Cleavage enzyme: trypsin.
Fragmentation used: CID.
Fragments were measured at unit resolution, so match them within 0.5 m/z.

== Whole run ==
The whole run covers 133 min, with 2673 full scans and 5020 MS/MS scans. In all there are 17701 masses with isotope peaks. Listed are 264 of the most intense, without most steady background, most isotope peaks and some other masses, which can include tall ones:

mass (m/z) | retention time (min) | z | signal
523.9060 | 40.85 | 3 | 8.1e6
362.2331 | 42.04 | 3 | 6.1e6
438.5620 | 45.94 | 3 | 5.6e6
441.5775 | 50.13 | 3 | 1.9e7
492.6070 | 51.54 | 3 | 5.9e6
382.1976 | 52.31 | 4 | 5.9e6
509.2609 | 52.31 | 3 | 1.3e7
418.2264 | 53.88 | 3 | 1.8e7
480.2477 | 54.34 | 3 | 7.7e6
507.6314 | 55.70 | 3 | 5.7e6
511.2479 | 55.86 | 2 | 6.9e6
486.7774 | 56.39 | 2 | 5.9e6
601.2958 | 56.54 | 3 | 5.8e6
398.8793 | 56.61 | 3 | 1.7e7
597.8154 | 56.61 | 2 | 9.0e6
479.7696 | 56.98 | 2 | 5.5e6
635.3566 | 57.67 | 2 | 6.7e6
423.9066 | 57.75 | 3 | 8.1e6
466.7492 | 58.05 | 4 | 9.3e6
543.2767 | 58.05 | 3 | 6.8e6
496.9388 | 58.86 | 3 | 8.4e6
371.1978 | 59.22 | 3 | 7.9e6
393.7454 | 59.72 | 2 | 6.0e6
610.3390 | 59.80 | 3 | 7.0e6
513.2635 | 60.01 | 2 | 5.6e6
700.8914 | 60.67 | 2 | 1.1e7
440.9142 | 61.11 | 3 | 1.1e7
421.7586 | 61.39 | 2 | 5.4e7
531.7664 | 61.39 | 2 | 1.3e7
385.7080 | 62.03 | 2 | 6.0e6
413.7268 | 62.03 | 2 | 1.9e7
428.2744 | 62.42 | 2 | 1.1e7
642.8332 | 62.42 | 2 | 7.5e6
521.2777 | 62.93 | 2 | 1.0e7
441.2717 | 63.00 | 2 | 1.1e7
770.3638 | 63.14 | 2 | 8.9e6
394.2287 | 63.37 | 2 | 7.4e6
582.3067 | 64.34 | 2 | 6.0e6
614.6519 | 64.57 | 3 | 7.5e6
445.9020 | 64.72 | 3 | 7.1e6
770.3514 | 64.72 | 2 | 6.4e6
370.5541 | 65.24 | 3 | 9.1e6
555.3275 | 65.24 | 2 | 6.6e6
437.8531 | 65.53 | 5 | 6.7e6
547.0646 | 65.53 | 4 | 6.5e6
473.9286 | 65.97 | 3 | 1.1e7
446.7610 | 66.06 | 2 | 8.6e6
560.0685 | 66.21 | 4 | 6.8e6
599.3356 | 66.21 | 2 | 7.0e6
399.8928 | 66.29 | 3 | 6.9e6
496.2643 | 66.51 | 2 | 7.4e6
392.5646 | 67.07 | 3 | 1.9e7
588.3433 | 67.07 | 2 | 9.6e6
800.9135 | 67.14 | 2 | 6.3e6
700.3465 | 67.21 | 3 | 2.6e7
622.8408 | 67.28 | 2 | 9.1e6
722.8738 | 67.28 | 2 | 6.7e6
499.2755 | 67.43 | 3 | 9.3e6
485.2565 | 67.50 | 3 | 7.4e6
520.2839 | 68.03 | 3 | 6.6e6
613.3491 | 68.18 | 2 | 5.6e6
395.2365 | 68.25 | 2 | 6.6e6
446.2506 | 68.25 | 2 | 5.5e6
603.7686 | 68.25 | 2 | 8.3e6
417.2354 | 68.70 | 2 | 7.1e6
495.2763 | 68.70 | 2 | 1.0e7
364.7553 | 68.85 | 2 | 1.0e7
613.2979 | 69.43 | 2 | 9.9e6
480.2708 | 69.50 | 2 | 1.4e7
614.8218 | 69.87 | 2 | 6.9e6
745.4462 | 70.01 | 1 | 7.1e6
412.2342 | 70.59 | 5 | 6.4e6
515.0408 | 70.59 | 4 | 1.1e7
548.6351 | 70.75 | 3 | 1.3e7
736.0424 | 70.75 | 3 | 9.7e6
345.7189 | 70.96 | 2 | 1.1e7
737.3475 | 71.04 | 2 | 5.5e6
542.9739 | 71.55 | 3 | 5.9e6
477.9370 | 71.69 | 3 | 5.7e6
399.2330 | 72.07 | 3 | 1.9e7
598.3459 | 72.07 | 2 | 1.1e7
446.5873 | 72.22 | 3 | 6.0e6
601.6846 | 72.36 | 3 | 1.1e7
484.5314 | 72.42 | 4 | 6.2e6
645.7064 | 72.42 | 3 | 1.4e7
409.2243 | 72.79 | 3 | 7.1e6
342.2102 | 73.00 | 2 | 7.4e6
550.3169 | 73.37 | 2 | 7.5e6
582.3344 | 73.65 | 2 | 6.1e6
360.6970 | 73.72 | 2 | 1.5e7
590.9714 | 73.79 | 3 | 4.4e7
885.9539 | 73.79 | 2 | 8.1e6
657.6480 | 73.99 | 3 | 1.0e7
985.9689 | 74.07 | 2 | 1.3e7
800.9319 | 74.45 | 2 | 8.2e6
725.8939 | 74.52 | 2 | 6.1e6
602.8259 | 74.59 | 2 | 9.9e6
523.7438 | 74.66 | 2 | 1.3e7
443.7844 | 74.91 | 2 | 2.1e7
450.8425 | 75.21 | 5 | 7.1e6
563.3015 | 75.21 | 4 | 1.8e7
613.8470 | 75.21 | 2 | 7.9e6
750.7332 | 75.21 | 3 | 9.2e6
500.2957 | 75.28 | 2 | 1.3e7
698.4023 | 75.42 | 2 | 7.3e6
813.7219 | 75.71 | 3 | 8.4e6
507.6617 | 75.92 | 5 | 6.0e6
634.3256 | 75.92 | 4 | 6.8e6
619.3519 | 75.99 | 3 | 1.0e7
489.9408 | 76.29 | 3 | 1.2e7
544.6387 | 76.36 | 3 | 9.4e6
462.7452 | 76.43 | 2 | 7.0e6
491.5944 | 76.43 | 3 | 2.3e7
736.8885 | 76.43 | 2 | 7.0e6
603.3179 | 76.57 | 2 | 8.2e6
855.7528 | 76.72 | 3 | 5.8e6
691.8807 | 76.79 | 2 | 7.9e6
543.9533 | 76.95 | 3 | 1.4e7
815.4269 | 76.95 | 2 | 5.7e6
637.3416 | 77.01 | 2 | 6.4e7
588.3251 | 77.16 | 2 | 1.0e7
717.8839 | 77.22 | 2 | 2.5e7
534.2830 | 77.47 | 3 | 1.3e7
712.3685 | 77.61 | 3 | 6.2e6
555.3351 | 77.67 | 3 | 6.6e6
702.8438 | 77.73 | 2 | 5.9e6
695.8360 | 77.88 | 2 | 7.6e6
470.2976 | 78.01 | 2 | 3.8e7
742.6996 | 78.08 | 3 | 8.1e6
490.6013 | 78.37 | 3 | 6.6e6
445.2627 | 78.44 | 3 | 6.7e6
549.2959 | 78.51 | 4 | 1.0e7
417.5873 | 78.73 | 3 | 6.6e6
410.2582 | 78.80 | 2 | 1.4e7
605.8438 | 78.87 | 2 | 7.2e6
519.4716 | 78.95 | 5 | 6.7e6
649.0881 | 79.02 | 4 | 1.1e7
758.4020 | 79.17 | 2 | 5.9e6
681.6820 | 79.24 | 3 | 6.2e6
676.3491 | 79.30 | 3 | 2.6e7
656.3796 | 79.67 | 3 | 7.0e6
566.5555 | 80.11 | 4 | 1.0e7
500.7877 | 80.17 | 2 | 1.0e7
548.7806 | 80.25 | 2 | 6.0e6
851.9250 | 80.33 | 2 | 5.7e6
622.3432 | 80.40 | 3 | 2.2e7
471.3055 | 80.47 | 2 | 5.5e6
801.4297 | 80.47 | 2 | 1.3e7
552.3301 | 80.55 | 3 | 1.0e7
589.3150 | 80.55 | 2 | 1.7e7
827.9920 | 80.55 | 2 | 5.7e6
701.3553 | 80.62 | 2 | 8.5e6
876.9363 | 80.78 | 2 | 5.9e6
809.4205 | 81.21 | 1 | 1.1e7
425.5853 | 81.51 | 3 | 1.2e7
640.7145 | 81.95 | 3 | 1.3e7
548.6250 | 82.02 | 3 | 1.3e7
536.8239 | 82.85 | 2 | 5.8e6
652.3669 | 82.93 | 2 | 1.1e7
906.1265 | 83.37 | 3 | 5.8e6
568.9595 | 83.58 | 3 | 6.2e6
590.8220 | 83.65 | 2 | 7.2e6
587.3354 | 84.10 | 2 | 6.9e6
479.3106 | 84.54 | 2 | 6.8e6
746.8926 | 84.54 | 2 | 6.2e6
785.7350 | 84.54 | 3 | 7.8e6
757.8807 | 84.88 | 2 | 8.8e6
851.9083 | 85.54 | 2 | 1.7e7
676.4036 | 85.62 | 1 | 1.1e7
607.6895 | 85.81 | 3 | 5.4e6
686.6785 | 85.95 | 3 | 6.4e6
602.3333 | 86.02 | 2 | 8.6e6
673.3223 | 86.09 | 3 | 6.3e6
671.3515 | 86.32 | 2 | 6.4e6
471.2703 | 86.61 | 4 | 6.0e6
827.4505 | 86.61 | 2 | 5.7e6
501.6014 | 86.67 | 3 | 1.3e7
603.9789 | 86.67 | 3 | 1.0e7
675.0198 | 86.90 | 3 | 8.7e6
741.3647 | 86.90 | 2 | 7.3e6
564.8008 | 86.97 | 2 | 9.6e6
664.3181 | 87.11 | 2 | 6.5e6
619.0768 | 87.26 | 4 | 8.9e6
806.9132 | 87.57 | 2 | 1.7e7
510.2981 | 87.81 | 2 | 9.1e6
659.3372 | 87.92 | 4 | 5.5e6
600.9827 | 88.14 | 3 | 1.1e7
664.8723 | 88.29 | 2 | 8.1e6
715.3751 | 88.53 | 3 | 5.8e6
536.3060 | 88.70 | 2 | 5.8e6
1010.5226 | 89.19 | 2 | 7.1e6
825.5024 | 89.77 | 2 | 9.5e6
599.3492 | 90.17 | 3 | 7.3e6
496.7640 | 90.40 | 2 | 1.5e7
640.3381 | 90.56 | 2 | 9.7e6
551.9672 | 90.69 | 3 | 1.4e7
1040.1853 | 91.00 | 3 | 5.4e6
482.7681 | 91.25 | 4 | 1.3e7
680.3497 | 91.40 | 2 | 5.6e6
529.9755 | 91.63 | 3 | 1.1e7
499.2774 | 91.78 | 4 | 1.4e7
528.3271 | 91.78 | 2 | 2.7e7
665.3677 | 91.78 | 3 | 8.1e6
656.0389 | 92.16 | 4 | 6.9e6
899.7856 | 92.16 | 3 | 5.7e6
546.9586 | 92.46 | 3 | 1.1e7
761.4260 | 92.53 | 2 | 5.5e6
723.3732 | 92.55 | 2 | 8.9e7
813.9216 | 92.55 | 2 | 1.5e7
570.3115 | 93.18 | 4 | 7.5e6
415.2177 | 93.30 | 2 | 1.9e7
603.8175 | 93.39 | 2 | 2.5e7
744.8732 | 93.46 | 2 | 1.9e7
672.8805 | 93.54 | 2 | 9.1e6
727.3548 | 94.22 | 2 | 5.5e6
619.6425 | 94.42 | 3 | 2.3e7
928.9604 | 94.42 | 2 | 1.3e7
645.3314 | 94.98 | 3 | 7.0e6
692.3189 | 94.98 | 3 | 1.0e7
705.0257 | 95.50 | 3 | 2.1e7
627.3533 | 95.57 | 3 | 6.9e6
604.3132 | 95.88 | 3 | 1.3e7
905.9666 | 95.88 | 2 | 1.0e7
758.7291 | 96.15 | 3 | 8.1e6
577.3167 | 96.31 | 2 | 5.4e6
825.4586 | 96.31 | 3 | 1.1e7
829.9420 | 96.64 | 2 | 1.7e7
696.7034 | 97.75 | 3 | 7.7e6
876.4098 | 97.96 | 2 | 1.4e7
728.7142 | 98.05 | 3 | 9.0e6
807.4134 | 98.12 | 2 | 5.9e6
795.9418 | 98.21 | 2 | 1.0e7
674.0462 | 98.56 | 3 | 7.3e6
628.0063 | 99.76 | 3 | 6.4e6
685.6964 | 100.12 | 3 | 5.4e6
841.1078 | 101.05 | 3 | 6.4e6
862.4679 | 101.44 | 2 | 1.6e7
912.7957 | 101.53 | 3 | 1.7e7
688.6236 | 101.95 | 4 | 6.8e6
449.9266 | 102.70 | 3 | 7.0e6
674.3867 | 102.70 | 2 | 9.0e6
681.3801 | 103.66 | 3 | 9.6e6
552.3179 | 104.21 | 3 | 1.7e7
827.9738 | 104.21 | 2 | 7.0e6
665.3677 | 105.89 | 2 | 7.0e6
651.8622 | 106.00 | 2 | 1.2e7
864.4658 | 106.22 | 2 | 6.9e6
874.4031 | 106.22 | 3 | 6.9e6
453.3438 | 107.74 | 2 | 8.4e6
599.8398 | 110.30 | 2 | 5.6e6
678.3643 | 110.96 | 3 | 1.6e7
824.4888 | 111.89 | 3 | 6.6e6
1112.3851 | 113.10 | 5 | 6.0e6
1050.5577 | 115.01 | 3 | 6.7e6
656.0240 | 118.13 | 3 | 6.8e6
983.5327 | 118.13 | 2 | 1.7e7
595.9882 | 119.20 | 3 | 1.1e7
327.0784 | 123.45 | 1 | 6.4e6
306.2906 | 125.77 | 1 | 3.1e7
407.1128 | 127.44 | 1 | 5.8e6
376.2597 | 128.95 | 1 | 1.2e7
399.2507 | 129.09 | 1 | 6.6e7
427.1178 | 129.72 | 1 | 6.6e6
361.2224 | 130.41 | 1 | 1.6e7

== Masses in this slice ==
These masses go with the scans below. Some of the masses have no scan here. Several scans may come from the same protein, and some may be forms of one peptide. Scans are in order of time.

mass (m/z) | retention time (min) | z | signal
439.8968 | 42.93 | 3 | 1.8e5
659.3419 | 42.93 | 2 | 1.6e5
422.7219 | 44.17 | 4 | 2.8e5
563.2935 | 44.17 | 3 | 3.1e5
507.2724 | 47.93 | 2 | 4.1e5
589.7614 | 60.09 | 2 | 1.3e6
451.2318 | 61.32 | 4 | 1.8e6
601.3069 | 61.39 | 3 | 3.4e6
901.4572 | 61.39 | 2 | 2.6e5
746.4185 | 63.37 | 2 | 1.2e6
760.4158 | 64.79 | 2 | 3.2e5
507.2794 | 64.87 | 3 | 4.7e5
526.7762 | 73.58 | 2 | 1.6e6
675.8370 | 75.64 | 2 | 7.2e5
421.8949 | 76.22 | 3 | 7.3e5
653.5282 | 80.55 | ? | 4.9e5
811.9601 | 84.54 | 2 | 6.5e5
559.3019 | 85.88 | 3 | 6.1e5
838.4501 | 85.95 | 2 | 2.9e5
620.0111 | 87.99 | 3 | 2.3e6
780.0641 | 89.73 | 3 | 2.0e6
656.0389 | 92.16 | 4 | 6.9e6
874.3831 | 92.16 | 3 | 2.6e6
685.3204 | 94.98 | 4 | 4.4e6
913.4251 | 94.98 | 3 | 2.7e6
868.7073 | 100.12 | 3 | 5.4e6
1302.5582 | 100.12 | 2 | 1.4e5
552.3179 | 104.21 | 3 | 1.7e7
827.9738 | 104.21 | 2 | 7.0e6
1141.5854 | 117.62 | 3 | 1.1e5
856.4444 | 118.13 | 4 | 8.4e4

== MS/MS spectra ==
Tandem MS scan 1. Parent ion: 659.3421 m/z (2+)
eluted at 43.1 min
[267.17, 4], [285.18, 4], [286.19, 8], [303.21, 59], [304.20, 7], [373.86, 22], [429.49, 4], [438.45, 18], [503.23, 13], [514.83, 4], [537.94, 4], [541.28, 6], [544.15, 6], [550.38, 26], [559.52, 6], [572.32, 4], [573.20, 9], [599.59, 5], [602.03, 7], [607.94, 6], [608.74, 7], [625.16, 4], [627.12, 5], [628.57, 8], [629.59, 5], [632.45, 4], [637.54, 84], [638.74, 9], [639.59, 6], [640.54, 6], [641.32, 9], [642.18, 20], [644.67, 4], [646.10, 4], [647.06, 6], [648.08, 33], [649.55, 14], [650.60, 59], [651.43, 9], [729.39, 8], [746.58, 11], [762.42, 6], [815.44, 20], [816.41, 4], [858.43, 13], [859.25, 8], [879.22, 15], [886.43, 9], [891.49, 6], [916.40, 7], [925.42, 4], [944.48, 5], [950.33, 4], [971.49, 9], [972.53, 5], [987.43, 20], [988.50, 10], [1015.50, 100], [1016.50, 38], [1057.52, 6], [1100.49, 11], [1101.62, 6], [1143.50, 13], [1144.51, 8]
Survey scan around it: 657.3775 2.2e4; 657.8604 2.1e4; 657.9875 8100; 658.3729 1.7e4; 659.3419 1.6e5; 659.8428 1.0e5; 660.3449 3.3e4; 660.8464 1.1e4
Candidate: TVLEESRAEQR
Chance of being right: 0.99
Annotated peaks:
285.18 y2-18
303.21 y2
373.86 y6^2
438.45 y7^2
503.23 y4
550.38 y9-18^2
572.32 b5
641.32 b6-18 or y5-18
650.60 precursor-18^2
729.39 y6-17
746.58 y6
815.44 b7
816.41 b7 iso1
858.43 y7-17 or a8
886.43 b8
987.43 y8-17
988.50 y8-17 iso1
1015.50 b9
1016.50 b9 iso1
1100.49 y9-17
1101.62 y9-17 iso1
1143.50 b10
1144.51 b10 iso1

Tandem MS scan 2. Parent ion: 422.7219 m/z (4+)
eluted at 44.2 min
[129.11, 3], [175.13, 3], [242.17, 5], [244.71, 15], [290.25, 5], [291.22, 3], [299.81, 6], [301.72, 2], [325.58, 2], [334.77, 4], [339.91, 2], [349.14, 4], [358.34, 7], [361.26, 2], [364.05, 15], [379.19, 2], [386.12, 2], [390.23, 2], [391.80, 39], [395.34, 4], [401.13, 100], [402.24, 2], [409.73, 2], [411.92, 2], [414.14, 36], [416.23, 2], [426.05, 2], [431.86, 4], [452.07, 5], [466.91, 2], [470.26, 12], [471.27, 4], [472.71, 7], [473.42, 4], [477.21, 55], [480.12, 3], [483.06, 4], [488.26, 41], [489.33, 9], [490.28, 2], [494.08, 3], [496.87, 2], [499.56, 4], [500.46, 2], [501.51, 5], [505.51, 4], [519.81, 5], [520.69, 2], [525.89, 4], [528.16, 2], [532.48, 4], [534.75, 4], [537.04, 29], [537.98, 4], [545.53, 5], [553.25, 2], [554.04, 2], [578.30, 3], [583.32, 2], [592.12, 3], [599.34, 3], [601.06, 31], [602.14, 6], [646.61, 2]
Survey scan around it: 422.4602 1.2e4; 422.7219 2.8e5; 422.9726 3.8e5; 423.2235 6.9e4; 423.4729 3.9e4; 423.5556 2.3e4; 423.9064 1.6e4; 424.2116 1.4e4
Candidate: IKHWIEHGAQPTDR
Chance of being right: 0.99
Annotated peaks:
175.13 y1
242.17 b2
244.71 y4^2
290.25 y2
364.05 y7-18^2 or y7-17^2
401.13 b10^3
470.26 y4-18
488.26 y4
489.33 y4 iso1
537.04 b9^2
601.06 b10^2

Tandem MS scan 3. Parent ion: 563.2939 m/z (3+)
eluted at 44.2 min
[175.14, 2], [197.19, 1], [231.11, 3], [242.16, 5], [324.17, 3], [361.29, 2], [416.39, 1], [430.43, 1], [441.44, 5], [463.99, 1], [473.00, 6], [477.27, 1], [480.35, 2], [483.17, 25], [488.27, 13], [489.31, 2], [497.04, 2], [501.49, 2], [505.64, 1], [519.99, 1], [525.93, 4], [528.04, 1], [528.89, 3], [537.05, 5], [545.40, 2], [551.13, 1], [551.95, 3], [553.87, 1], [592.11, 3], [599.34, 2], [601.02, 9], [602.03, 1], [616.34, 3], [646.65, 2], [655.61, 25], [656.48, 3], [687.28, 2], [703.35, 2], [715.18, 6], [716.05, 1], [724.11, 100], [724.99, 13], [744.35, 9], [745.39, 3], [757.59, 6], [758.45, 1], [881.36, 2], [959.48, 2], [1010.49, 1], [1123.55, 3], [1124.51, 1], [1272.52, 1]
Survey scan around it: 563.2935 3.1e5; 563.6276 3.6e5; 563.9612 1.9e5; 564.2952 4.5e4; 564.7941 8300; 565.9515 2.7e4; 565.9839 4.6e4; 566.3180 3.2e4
The same neutral mass as scan 2, at another charge and at about the same time. Shared peaks include that scan's b2, b9^2, b10^2 and y4.
Candidate: IKHWIEHGAQPTDR
Chance of being right: 0.99
Annotated peaks:
242.16 b2
361.29 b3-18
441.44 y8^2
473.00 b7^2
483.17 y12^3
488.27 y4
489.31 y4 iso1
525.93 y13^3
537.05 b9^2
601.02 b10^2
616.34 y5
655.61 y11^2
687.28 y6
724.11 y12^2
744.35 y7
745.39 y7 iso1
757.59 b13^2
881.36 y8
1010.49 y9
1123.55 y10
1124.51 y10 iso1

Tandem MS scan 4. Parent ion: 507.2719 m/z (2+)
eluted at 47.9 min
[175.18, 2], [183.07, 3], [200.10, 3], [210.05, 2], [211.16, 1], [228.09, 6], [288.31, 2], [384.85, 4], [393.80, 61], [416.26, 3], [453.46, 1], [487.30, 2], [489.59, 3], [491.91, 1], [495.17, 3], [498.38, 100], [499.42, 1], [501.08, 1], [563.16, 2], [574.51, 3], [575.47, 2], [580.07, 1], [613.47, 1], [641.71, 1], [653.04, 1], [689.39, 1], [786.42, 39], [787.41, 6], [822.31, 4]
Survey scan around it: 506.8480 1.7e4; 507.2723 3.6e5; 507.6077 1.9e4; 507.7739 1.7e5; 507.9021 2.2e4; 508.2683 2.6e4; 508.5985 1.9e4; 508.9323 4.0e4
Candidate: QVPDSAQIR
Chance of being right: 0.98
Annotated peaks:
175.18 y1
200.10 a2
228.09 b2
384.85 y7-18^2
393.80 y7^2
416.26 y3
498.38 precursor-18^2
574.51 y5
575.47 y5 iso1
786.42 y7
787.41 y7 iso1
822.31 b8-17

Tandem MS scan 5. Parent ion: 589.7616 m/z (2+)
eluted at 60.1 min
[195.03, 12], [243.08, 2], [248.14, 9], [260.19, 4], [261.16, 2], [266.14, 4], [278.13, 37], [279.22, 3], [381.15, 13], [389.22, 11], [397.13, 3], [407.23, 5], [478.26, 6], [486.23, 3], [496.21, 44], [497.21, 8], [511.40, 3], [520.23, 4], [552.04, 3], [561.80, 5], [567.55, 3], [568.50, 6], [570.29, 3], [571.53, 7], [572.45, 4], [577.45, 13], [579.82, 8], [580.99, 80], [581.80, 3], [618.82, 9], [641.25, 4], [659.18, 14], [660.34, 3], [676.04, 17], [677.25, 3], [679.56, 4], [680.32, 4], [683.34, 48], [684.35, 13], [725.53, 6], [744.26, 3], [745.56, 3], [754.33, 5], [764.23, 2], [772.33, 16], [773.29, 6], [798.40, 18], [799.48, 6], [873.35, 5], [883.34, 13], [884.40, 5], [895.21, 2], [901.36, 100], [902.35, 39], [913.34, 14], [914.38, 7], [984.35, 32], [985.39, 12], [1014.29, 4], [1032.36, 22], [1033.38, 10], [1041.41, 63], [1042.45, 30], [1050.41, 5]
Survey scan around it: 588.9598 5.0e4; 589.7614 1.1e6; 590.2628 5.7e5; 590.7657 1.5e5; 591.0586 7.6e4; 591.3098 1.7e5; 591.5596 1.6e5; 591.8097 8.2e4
Candidate: HGADDYLEMK
Chance of being right: 0.99
Annotated peaks:
195.03 b2
248.14 b3-18
260.19 y2-18
266.14 b3
278.13 y2
381.15 b4
389.22 y3-18
407.23 y3
478.26 b5-18
496.21 b5
497.21 b5 iso1
520.23 y4
580.99 precursor-18^2
641.25 b6-18
659.18 b6
660.34 b6 iso1
683.34 y5
684.35 y5 iso1
754.33 b7-18
772.33 b7
773.29 b7 iso1
798.40 y6
799.48 y6 iso1
873.35 a8
883.34 b8-18
884.40 b8-18 iso1
901.36 b8
902.35 b8 iso1
913.34 y7
914.38 y7 iso1
984.35 y8
985.39 y8 iso1
1014.29 b9-18
1032.36 b9
1033.38 b9 iso1
1041.41 y9
1042.45 y9 iso1

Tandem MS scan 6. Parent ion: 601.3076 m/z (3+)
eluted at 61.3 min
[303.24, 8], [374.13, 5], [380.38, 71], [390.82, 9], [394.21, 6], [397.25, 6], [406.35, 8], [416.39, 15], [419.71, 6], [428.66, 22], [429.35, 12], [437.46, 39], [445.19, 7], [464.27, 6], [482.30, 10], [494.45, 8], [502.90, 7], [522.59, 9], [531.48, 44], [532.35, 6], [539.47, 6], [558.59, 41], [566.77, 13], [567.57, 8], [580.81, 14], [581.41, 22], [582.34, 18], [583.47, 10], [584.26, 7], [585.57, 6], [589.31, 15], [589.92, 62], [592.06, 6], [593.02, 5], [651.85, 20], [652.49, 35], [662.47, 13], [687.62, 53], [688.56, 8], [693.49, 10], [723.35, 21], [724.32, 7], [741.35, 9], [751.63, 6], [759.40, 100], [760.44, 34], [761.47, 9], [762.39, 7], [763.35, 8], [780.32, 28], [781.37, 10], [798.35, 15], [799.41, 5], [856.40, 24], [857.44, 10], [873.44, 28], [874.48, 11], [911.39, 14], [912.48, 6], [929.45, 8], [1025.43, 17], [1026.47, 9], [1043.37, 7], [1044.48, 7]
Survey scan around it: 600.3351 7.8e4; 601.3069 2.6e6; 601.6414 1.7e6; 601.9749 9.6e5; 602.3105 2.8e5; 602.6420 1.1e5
Candidate: EGNKAVAAGMNPMDLKR
Chance of being right: 0.99
Annotated peaks:
303.24 y2
380.38 y6^2
390.82 b9-18^2
416.39 y3
429.35 b4
437.46 y7^2
482.30 b5-18
502.90 y8^2
522.59 b11^2 or y9-18^2
531.48 y4 or y9^2
539.47 y15^3
558.59 y16^3
566.77 y10^2
581.41 b6-18
651.85 y12^2
662.47 y5
687.62 y13^2
751.63 y14^2
759.40 y6
760.44 y6 iso1
798.35 b9
799.41 b9 iso1
856.40 y7-17
857.44 y7-17 iso1
873.44 y7
874.48 y7 iso1
929.45 b10

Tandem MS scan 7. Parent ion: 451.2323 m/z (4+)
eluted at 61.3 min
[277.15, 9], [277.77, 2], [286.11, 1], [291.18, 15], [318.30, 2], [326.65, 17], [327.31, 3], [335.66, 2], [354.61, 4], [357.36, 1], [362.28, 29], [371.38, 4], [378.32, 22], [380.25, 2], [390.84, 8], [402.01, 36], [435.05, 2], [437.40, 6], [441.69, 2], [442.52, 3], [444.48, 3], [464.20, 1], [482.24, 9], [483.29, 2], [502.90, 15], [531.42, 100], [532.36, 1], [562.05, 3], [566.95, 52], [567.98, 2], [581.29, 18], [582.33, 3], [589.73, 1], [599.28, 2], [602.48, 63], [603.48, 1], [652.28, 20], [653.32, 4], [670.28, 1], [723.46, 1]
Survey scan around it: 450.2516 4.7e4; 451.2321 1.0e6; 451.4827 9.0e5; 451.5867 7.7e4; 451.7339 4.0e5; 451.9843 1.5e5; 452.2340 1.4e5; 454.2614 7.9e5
The same neutral mass as scan 6, in a different charge state and at about the same time. The peaks in common include that scan's y7^2, y8^2 and y10^2.
Candidate: EGNKAVAAGMNPMDLKR
Chance of being right: 0.99
Annotated peaks:
362.28 b8-18^2
371.38 b8^2
378.32 y10^3
390.84 b9-18^2
402.01 y11^3
435.05 y12^3
437.40 y7^2
482.24 b5-18
483.29 b5-18 iso1
502.90 y8^2
531.42 y4 or y9^2
566.95 y10^2
581.29 b6-18
602.48 y11^2
652.28 b7-18 or y12^2

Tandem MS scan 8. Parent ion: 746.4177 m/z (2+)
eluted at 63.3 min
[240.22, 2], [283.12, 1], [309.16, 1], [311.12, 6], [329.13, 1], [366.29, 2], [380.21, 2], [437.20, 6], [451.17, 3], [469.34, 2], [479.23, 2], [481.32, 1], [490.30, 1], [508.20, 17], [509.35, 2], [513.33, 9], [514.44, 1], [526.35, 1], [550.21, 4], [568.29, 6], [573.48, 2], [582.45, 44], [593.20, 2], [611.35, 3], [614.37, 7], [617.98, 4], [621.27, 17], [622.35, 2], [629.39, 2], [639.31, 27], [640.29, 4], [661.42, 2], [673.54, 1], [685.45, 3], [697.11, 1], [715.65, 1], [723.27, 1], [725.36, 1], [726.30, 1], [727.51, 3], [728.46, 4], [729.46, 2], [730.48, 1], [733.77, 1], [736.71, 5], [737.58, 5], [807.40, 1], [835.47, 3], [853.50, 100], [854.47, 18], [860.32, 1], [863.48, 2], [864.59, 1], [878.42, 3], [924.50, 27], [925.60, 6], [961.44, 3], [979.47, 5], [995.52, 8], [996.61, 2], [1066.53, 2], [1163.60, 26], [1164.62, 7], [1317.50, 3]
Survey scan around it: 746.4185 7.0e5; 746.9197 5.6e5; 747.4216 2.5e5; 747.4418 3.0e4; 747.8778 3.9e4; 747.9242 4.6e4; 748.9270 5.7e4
Candidate: GISAPAAVPAATPAAAR
Chance of being right: 0.99
Annotated peaks:
311.12 b4-18
479.23 b6-18
550.21 b7-18
582.45 y13^2
617.98 y14^2
639.31 y7-18 or a8
661.42 y15^2
728.46 y8
729.46 y8 iso1
835.47 b10
878.42 a11
924.50 y10
925.60 y10 iso1
979.47 a12
995.52 y11
996.61 y11 iso1
1163.60 y13
1164.62 y13 iso1

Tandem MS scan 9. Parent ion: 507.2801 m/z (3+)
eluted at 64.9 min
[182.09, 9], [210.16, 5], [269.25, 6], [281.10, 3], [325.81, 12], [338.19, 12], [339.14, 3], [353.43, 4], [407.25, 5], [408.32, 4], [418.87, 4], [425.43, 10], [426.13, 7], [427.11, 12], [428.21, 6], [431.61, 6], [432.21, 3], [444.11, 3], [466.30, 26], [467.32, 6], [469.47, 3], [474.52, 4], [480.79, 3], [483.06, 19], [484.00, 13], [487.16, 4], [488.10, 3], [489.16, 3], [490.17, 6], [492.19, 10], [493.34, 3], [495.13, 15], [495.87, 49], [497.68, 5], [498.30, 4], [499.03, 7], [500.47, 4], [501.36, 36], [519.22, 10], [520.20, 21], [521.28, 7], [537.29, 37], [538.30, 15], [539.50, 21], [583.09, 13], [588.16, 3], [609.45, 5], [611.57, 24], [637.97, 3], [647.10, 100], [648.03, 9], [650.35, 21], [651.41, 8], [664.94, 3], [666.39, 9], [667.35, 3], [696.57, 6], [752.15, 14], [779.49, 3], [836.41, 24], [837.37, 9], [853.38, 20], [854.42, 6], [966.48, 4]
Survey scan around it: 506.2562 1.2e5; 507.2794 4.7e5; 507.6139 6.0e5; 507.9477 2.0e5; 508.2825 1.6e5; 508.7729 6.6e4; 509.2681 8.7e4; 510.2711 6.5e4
Candidate: QVAGSIKGELAQYR
Chance of being right: 0.99
Annotated peaks:
210.16 b2-18
325.81 y5^2
338.19 y2
418.87 y7^2
466.30 y3
467.32 y3 iso1
483.06 y8^2
492.19 b10^2
501.36 precursor-18^3
520.20 y4-17
521.28 y4-17 iso1
537.29 y4
539.50 y9^2
583.09 y10^2 or b12-18^2
611.57 y11^2
647.10 y12^2
650.35 y5
651.41 y5 iso1
666.39 b7-18
696.57 y13^2
779.49 y6
836.41 y7
837.37 y7 iso1

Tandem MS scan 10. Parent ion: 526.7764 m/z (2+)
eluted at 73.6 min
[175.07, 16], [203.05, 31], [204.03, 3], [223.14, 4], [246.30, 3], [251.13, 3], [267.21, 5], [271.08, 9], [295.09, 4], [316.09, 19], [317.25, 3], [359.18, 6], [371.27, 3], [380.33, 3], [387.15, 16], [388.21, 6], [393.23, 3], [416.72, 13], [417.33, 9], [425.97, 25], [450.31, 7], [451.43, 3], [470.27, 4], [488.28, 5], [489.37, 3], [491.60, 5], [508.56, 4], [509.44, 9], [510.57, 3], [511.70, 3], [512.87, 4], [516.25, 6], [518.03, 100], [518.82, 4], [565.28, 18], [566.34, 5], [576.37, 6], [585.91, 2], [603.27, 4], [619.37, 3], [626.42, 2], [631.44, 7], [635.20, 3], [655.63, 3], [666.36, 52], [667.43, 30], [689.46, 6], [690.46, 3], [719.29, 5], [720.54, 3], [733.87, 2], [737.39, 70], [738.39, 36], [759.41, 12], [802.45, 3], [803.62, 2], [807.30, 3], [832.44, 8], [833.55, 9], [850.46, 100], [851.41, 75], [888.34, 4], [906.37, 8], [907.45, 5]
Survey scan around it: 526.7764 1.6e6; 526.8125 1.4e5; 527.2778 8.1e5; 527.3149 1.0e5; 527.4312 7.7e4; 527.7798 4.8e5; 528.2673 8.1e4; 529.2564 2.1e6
Candidate: AMLATDGFVK
Chance of being right: 0.99
Annotated peaks:
175.07 a2
203.05 b2
246.30 y2
316.09 b3
359.18 a4
387.15 b4
388.21 b4 iso1
393.23 y3
416.72 y8-18^2
425.97 y8^2
450.31 y4
451.43 y4 iso1
470.27 b5-18
488.28 b5
518.03 precursor-18^2
565.28 y5
566.34 y5 iso1
603.27 b6
666.36 y6
667.43 y6 iso1
719.29 y7-18
737.39 y7
738.39 y7 iso1
807.30 b8
832.44 y8-18
850.46 y8
888.34 b9-18
906.37 b9
907.45 b9 iso1

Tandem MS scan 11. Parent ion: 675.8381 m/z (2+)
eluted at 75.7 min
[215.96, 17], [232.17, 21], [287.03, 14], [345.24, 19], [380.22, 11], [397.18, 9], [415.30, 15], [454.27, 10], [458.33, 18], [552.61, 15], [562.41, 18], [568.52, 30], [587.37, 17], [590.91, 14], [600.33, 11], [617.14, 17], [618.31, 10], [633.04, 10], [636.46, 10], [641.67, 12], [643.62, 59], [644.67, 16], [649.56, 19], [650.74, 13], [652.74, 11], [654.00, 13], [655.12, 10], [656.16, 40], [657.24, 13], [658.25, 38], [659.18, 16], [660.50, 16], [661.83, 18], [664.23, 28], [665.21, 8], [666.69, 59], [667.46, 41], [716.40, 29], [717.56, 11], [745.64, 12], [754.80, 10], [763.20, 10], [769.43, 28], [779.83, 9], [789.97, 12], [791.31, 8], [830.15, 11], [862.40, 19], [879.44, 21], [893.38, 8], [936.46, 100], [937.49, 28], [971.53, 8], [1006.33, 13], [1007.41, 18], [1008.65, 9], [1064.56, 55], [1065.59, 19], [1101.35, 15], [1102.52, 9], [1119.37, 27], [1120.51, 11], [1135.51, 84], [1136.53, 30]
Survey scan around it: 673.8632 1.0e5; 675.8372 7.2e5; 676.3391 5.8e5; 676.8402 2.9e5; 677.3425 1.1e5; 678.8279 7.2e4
Candidate: SQAGAGYEELLGR
Chance of being right: 0.99
Annotated peaks:
215.96 b2
232.17 y2
287.03 b3
345.24 y3
397.18 b5-18
415.30 b5
454.27 b6-18
458.33 y4
568.52 y11^2
587.37 y5
666.69 precursor-18^2
716.40 y6
717.56 y6 iso1
862.40 y7-17
879.44 y7
893.38 b9
936.46 y8
937.49 y8 iso1
1007.41 y9
1064.56 y10
1065.59 y10 iso1
1135.51 y11
1136.53 y11 iso1

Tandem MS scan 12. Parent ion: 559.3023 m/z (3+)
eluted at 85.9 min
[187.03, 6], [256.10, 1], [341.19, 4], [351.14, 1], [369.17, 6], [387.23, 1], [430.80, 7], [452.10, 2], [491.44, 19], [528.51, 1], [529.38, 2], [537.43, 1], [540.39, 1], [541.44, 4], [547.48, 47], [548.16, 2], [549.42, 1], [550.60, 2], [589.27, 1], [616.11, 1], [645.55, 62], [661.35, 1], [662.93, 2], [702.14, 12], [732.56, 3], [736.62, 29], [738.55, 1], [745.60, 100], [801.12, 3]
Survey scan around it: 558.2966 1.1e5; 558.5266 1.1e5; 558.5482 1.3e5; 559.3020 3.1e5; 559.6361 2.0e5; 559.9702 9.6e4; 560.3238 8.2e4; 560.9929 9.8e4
Candidate: GESLPIFATVAEGKEK
Chance of being right: 0.90
Annotated peaks:
187.03 b2
369.17 b4-18
430.80 y12^3
491.44 y14-18^3
645.55 y12^2
702.14 y13^2
736.62 y14-18^2
745.60 y14^2
801.12 y15-18^2

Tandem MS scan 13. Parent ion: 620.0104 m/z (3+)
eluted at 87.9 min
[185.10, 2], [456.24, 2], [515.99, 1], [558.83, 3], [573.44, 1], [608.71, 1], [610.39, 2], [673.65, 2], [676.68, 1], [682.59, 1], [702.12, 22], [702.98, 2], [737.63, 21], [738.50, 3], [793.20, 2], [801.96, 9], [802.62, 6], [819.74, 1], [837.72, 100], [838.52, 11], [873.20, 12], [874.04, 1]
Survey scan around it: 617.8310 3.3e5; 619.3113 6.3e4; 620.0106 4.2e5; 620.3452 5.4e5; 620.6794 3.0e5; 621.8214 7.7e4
Candidate: LAAEAGLSDLSLEDVVKK
Chance of being right: 0.90
Annotated peaks:
185.10 b2
558.83 y16^3
673.65 y12^2
702.12 y13^2
737.63 y14^2
801.96 y15^2
837.72 y16^2
873.20 y17^2

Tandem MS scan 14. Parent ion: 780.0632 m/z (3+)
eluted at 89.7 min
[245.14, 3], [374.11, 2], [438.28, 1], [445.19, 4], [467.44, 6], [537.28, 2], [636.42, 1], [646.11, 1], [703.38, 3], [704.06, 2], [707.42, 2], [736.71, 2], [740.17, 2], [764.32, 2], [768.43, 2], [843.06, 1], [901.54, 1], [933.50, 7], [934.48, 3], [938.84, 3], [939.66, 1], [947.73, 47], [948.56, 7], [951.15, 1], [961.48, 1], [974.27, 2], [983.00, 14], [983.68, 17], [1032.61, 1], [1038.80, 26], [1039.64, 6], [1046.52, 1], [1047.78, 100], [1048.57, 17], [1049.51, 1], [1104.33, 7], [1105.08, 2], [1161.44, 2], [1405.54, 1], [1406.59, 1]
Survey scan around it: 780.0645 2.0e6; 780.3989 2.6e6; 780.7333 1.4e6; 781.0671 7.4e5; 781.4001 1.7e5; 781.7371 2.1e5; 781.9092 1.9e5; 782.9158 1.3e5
Candidate: MIEAPILHVNGDDPEAVVYGAK
Chance of being right: 0.99
Annotated peaks:
245.14 b2
438.28 y4
445.19 b4
467.44 y9^2
636.42 y6
703.38 b13^2
707.42 y7
768.43 b7
933.50 y9
934.48 y9 iso1
947.73 y18^2
983.00 y19^2
1038.80 y20-18^2
1047.78 y20^2
1048.57 y10
1049.51 y10 iso1
1104.33 y21^2

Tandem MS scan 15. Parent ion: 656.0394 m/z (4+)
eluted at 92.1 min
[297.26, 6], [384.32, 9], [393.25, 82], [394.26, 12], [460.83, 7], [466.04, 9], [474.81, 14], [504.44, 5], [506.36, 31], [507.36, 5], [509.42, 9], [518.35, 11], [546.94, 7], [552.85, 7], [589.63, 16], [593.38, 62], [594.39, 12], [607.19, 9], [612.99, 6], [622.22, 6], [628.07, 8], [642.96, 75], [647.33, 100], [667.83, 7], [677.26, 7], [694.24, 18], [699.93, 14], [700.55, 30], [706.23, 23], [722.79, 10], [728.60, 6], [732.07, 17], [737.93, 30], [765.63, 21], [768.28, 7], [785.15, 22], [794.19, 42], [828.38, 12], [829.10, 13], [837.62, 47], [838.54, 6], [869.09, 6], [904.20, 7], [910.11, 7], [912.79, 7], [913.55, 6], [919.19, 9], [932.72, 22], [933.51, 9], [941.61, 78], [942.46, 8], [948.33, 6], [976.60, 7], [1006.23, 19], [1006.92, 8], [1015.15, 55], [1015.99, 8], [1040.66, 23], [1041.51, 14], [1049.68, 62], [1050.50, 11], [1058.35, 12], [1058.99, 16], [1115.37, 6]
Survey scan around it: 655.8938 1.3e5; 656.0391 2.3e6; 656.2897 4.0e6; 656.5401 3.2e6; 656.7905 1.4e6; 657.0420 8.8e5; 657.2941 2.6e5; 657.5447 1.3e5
Candidate: QMHSWDYSGPYHGYDGFSIFAR
Chance of being right: 0.99
Annotated peaks:
297.26 y5^2
393.25 y3
394.26 y3 iso1
474.81 b7^2
506.36 y4
507.36 y4 iso1
518.35 b8^2
546.94 b9^2
593.38 y5
594.39 y5 iso1
667.83 b11-18^2
706.23 b18^3
765.63 y13^2
768.28 b6-17
785.15 b6 or y14-18^2
794.19 y14^2
837.62 y15^2
910.11 y16-18^2
912.79 b15^2
919.19 y16^2
941.61 b16^2
948.33 b7
976.60 y17^2
1015.15 b17^2
1049.68 b18-18^2
1058.35 b18^2

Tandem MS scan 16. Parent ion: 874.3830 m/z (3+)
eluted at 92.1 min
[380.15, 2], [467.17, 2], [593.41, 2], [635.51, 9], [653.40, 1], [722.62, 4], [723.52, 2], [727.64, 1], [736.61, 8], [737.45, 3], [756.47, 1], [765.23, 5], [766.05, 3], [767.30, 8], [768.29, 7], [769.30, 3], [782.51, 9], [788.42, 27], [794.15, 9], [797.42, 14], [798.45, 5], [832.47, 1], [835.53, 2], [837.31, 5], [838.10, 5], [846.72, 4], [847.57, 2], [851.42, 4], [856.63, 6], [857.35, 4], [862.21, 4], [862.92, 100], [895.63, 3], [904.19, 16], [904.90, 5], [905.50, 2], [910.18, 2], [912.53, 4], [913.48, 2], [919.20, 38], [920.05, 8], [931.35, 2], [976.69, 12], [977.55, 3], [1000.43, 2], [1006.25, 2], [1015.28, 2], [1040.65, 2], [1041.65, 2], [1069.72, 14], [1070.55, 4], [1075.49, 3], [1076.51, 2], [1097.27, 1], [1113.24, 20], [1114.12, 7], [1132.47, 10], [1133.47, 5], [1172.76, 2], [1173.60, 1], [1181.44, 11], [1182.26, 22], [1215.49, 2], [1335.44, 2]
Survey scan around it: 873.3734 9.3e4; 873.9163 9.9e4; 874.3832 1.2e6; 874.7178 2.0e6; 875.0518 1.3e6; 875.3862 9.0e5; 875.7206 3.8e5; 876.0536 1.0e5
Same neutral mass as scan 15, in a different charge state and at about the same time. Recurring here: scan 15's y5, y14^2, y15^2, y16^2 and y17^2.
Candidate: QMHSWDYSGPYHGYDGFSIFAR
Chance of being right: 0.99
Annotated peaks:
380.15 b3-17
467.17 b4-17
593.41 y5
635.51 y11^2
767.30 b6-18
788.42 y20^3
794.15 y14^2
797.42 y7
798.45 y7 iso1
837.31 y15^2
912.53 y8
913.48 y8 iso1
919.20 y16^2
976.69 y17^2
1069.72 y18^2
1113.24 y19^2
1132.47 y10
1133.47 y10 iso1
1181.44 y20^2

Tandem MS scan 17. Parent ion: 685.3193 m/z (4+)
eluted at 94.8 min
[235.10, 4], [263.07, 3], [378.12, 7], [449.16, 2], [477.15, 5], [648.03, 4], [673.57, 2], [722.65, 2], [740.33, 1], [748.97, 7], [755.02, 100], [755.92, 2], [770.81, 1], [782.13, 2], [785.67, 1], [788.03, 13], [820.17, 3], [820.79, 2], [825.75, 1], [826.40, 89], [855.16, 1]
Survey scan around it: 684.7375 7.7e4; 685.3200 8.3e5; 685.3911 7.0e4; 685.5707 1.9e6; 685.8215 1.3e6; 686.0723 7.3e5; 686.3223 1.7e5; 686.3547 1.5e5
Candidate: DFDVPFAHTPAFVGSHVDGYDSMVK
Chance of being right: 0.90
Annotated peaks:
235.10 a2
263.07 b2
378.12 b3
449.16 a4
477.15 b4
648.03 y12^2
755.02 y21^3
788.03 y22^3 or b22^3
826.40 y23^3

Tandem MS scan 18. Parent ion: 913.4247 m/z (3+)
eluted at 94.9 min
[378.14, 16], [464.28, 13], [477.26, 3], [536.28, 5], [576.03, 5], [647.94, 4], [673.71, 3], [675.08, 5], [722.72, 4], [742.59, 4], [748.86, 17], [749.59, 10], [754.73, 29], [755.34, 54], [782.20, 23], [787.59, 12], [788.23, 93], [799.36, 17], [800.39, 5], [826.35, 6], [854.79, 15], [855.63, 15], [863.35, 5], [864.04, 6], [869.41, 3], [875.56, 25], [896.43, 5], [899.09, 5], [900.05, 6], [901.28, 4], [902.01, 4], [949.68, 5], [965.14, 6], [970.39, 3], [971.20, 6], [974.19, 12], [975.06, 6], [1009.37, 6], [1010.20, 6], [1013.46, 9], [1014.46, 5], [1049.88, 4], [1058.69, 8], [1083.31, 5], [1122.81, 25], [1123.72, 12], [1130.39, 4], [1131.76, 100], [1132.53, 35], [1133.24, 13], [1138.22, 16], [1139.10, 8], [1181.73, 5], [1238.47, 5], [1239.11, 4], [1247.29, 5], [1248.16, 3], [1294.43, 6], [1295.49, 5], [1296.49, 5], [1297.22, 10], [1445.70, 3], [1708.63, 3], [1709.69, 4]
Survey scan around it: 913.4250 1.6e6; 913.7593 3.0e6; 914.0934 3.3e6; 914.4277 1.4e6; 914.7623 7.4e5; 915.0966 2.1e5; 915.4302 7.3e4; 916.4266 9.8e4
Same neutral mass as scan 17, in a different charge state and at about the same time. Recurring here: that scan's b3, b4, y12^2 and y21^3.
Candidate: DFDVPFAHTPAFVGSHVDGYDSMVK
Chance of being right: 0.99
Annotated peaks:
378.14 b3
464.28 y4
477.26 b4
647.94 y12^2
748.86 y21-18^3
754.73 y21^3
788.23 b22^3
799.36 y7
800.39 y7 iso1
854.79 y16^2 or b16-18^2
863.35 b16^2
970.39 b18^2
974.19 y18^2
1009.37 y19^2
1013.46 y9
1014.46 y9 iso1
1122.81 y21-18^2
1131.76 y21^2
1138.22 b21^2
1247.29 b23^2
1294.43 y12
1295.49 y12 iso1

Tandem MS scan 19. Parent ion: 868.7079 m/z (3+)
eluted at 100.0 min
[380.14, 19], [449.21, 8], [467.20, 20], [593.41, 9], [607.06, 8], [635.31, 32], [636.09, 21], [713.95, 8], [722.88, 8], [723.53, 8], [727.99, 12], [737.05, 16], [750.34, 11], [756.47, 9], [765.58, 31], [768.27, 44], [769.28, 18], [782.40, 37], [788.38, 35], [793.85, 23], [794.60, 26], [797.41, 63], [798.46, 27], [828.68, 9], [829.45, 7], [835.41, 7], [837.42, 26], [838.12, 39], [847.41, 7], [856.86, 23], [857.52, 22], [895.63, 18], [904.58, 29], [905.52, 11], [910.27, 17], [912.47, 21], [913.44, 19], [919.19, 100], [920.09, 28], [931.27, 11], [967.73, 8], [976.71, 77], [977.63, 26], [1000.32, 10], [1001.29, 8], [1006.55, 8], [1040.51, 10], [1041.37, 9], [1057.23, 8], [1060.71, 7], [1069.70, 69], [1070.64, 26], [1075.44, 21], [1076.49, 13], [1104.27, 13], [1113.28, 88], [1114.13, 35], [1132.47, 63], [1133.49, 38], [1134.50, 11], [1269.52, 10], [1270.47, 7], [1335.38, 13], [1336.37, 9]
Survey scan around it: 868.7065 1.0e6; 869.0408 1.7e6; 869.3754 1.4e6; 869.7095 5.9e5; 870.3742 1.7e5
Relative to scan 16, this peptide measures about 17.03 Da lighter. Shared peaks include that scan's y11^2, y14^2, y15^2, y16^2, y17^2, y18^2, y19^2 and y20^3.
Candidate: (-17.03)-QMHSWDYSGPYHGYDGFSIFAR
Chance of being right: 0.99
Annotated peaks:
380.14 b3
449.21 b4-18
467.20 b4
593.41 y5
607.06 y16-18^3
635.31 y11^2
727.99 b12-18^2
737.05 b12^2
750.34 b6-18
756.47 b13-18^2 or y13-18^2
765.58 y13^2 or b13^2
768.27 b6
769.28 b6 iso1
788.38 y20^3
793.85 y14^2
797.41 y7
798.46 y7 iso1
837.42 y15^2
904.58 b15^2
912.47 y8
919.19 y16^2
931.27 b7
976.71 y17^2
1000.32 b8-18
1006.55 b17^2
1060.71 y18-18^2
1069.70 y18^2
1075.44 y9 or b9
1113.28 y19^2
1132.47 y10
1133.49 y10 iso1
1269.52 y11
1270.47 y11 iso1
1335.38 b11
1336.37 b11 iso1

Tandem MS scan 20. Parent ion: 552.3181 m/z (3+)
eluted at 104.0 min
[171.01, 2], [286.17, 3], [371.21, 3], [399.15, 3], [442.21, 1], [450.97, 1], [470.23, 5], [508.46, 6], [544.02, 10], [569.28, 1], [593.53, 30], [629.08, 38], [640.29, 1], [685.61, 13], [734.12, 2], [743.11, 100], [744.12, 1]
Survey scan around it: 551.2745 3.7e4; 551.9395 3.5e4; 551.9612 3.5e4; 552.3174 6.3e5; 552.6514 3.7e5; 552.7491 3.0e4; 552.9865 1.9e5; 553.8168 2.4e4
Candidate: GIDLAVADVVKDLQAK
Chance of being right: 0.90
Annotated peaks:
171.01 b2
286.17 b3
371.21 a4
399.15 b4
470.23 b5
508.46 y9^2
544.02 y10^2
569.28 b6
593.53 y11^2
629.08 y12^2
640.29 b7
685.61 y13^2
743.11 y14^2

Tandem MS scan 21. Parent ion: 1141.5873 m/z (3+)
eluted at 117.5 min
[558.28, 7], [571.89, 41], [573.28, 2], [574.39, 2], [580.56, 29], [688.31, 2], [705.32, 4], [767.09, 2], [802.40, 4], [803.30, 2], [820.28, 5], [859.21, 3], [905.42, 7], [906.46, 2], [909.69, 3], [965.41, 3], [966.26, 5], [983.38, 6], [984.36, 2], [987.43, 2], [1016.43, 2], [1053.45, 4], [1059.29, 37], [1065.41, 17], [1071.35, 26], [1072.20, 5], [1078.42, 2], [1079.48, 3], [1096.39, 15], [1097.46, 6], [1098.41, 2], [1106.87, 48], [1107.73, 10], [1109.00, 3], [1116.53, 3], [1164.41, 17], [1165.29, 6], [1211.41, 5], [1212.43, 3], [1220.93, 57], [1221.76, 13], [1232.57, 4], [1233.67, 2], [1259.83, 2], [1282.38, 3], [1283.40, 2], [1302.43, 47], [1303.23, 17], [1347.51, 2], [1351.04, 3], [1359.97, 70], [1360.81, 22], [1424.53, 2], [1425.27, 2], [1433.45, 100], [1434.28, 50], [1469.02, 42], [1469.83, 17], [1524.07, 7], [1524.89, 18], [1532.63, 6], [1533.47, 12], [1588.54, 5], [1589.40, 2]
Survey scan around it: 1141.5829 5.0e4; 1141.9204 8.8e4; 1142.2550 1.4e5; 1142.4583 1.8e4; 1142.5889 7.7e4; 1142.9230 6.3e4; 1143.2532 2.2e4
Candidate: VMQQAFDYLDAPILTIAGKDVPMPYAANLEK
Chance of being right: 0.99
Annotated peaks:
558.28 b5
705.32 b6
767.09 y14^2
820.28 b7
859.21 y16^2
905.42 y8
906.46 y8 iso1
909.69 y17^2
983.38 b8
984.36 b8 iso1
1071.35 y20^2
1078.42 b9-18
1079.48 b9-17
1096.39 b9
1097.46 b9 iso1
1106.87 y21^2
1116.53 y10-17
1164.41 y22^2
1211.41 b10
1212.43 b10 iso1
1220.93 y23^2
1232.57 y11
1233.67 y11 iso1
1282.38 b11
1283.40 b11 iso1
1302.43 y24^2
1347.51 y12
1359.97 y25^2
1433.45 y26^2
1469.02 y27^2

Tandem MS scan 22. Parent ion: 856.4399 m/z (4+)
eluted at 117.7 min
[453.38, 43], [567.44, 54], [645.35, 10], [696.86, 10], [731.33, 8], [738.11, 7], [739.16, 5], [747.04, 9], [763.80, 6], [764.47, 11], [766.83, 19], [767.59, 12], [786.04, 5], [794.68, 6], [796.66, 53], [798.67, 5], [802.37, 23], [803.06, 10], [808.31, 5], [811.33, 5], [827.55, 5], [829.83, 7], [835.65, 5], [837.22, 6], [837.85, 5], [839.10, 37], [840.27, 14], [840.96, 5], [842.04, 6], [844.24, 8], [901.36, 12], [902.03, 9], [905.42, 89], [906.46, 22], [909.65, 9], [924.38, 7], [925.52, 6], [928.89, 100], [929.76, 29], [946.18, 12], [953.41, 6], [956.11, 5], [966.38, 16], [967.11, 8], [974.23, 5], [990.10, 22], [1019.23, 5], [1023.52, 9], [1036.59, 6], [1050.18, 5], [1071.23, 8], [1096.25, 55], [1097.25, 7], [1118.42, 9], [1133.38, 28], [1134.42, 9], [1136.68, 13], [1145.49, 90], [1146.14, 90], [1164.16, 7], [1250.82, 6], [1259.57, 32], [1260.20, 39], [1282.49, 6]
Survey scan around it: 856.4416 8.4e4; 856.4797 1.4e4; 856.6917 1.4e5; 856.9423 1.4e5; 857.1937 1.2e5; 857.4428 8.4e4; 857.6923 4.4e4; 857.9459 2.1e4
Same neutral mass as scan 21, in a different charge state and at about the same time. Recurring here: scan 21's b11, y8, y14^2, y17^2, y20^2 and y22^2.
Candidate: VMQQAFDYLDAPILTIAGKDVPMPYAANLEK
Chance of being right: 0.90
Annotated peaks:
453.38 y8^2
567.44 y10^2
645.35 y6
766.83 y14^2
802.37 y15^2 or b7-18
808.31 y7
905.42 y8
906.46 y8 iso1
909.65 y17^2
946.18 b17^2
966.38 y18^2 or b8-17
1071.23 y20^2
1096.25 b20^2 or b9
1133.38 y10
1134.42 y10 iso1
1136.68 b21-18^2
1145.49 b21^2
1164.16 y22^2
1259.57 b23^2
1282.49 b11

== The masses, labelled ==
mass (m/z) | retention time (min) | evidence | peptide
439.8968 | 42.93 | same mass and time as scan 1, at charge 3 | TVLEESRAEQR
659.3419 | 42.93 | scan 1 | TVLEESRAEQR
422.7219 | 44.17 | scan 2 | IKHWIEHGAQPTDR
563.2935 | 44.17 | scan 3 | IKHWIEHGAQPTDR
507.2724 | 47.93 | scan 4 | QVPDSAQIR
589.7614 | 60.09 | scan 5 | HGADDYLEMK
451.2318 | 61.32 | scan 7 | EGNKAVAAGMNPMDLKR
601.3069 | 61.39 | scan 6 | EGNKAVAAGMNPMDLKR
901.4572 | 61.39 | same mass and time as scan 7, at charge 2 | EGNKAVAAGMNPMDLKR
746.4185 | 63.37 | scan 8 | GISAPAAVPAATPAAAR
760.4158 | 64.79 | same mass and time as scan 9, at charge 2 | QVAGSIKGELAQYR
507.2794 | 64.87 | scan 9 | QVAGSIKGELAQYR
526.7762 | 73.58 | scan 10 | AMLATDGFVK
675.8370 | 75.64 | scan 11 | SQAGAGYEELLGR
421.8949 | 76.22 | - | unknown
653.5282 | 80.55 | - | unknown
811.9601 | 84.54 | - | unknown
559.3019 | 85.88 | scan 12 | GESLPIFATVAEGKEK
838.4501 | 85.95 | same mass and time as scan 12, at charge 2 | GESLPIFATVAEGKEK
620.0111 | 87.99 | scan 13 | LAAEAGLSDLSLEDVVKK
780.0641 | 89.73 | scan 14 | MIEAPILHVNGDDPEAVVYGAK
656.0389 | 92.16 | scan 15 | QMHSWDYSGPYHGYDGFSIFAR
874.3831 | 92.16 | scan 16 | QMHSWDYSGPYHGYDGFSIFAR
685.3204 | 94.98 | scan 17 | DFDVPFAHTPAFVGSHVDGYDSMVK
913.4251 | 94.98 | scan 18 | DFDVPFAHTPAFVGSHVDGYDSMVK
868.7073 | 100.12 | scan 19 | (-17.03)-QMHSWDYSGPYHGYDGFSIFAR
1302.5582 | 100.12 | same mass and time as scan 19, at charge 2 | (-17.03)-QMHSWDYSGPYHGYDGFSIFAR
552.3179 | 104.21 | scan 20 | GIDLAVADVVKDLQAK
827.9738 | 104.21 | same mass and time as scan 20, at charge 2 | GIDLAVADVVKDLQAK
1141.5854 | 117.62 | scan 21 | VMQQAFDYLDAPILTIAGKDVPMPYAANLEK
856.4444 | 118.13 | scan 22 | VMQQAFDYLDAPILTIAGKDVPMPYAANLEK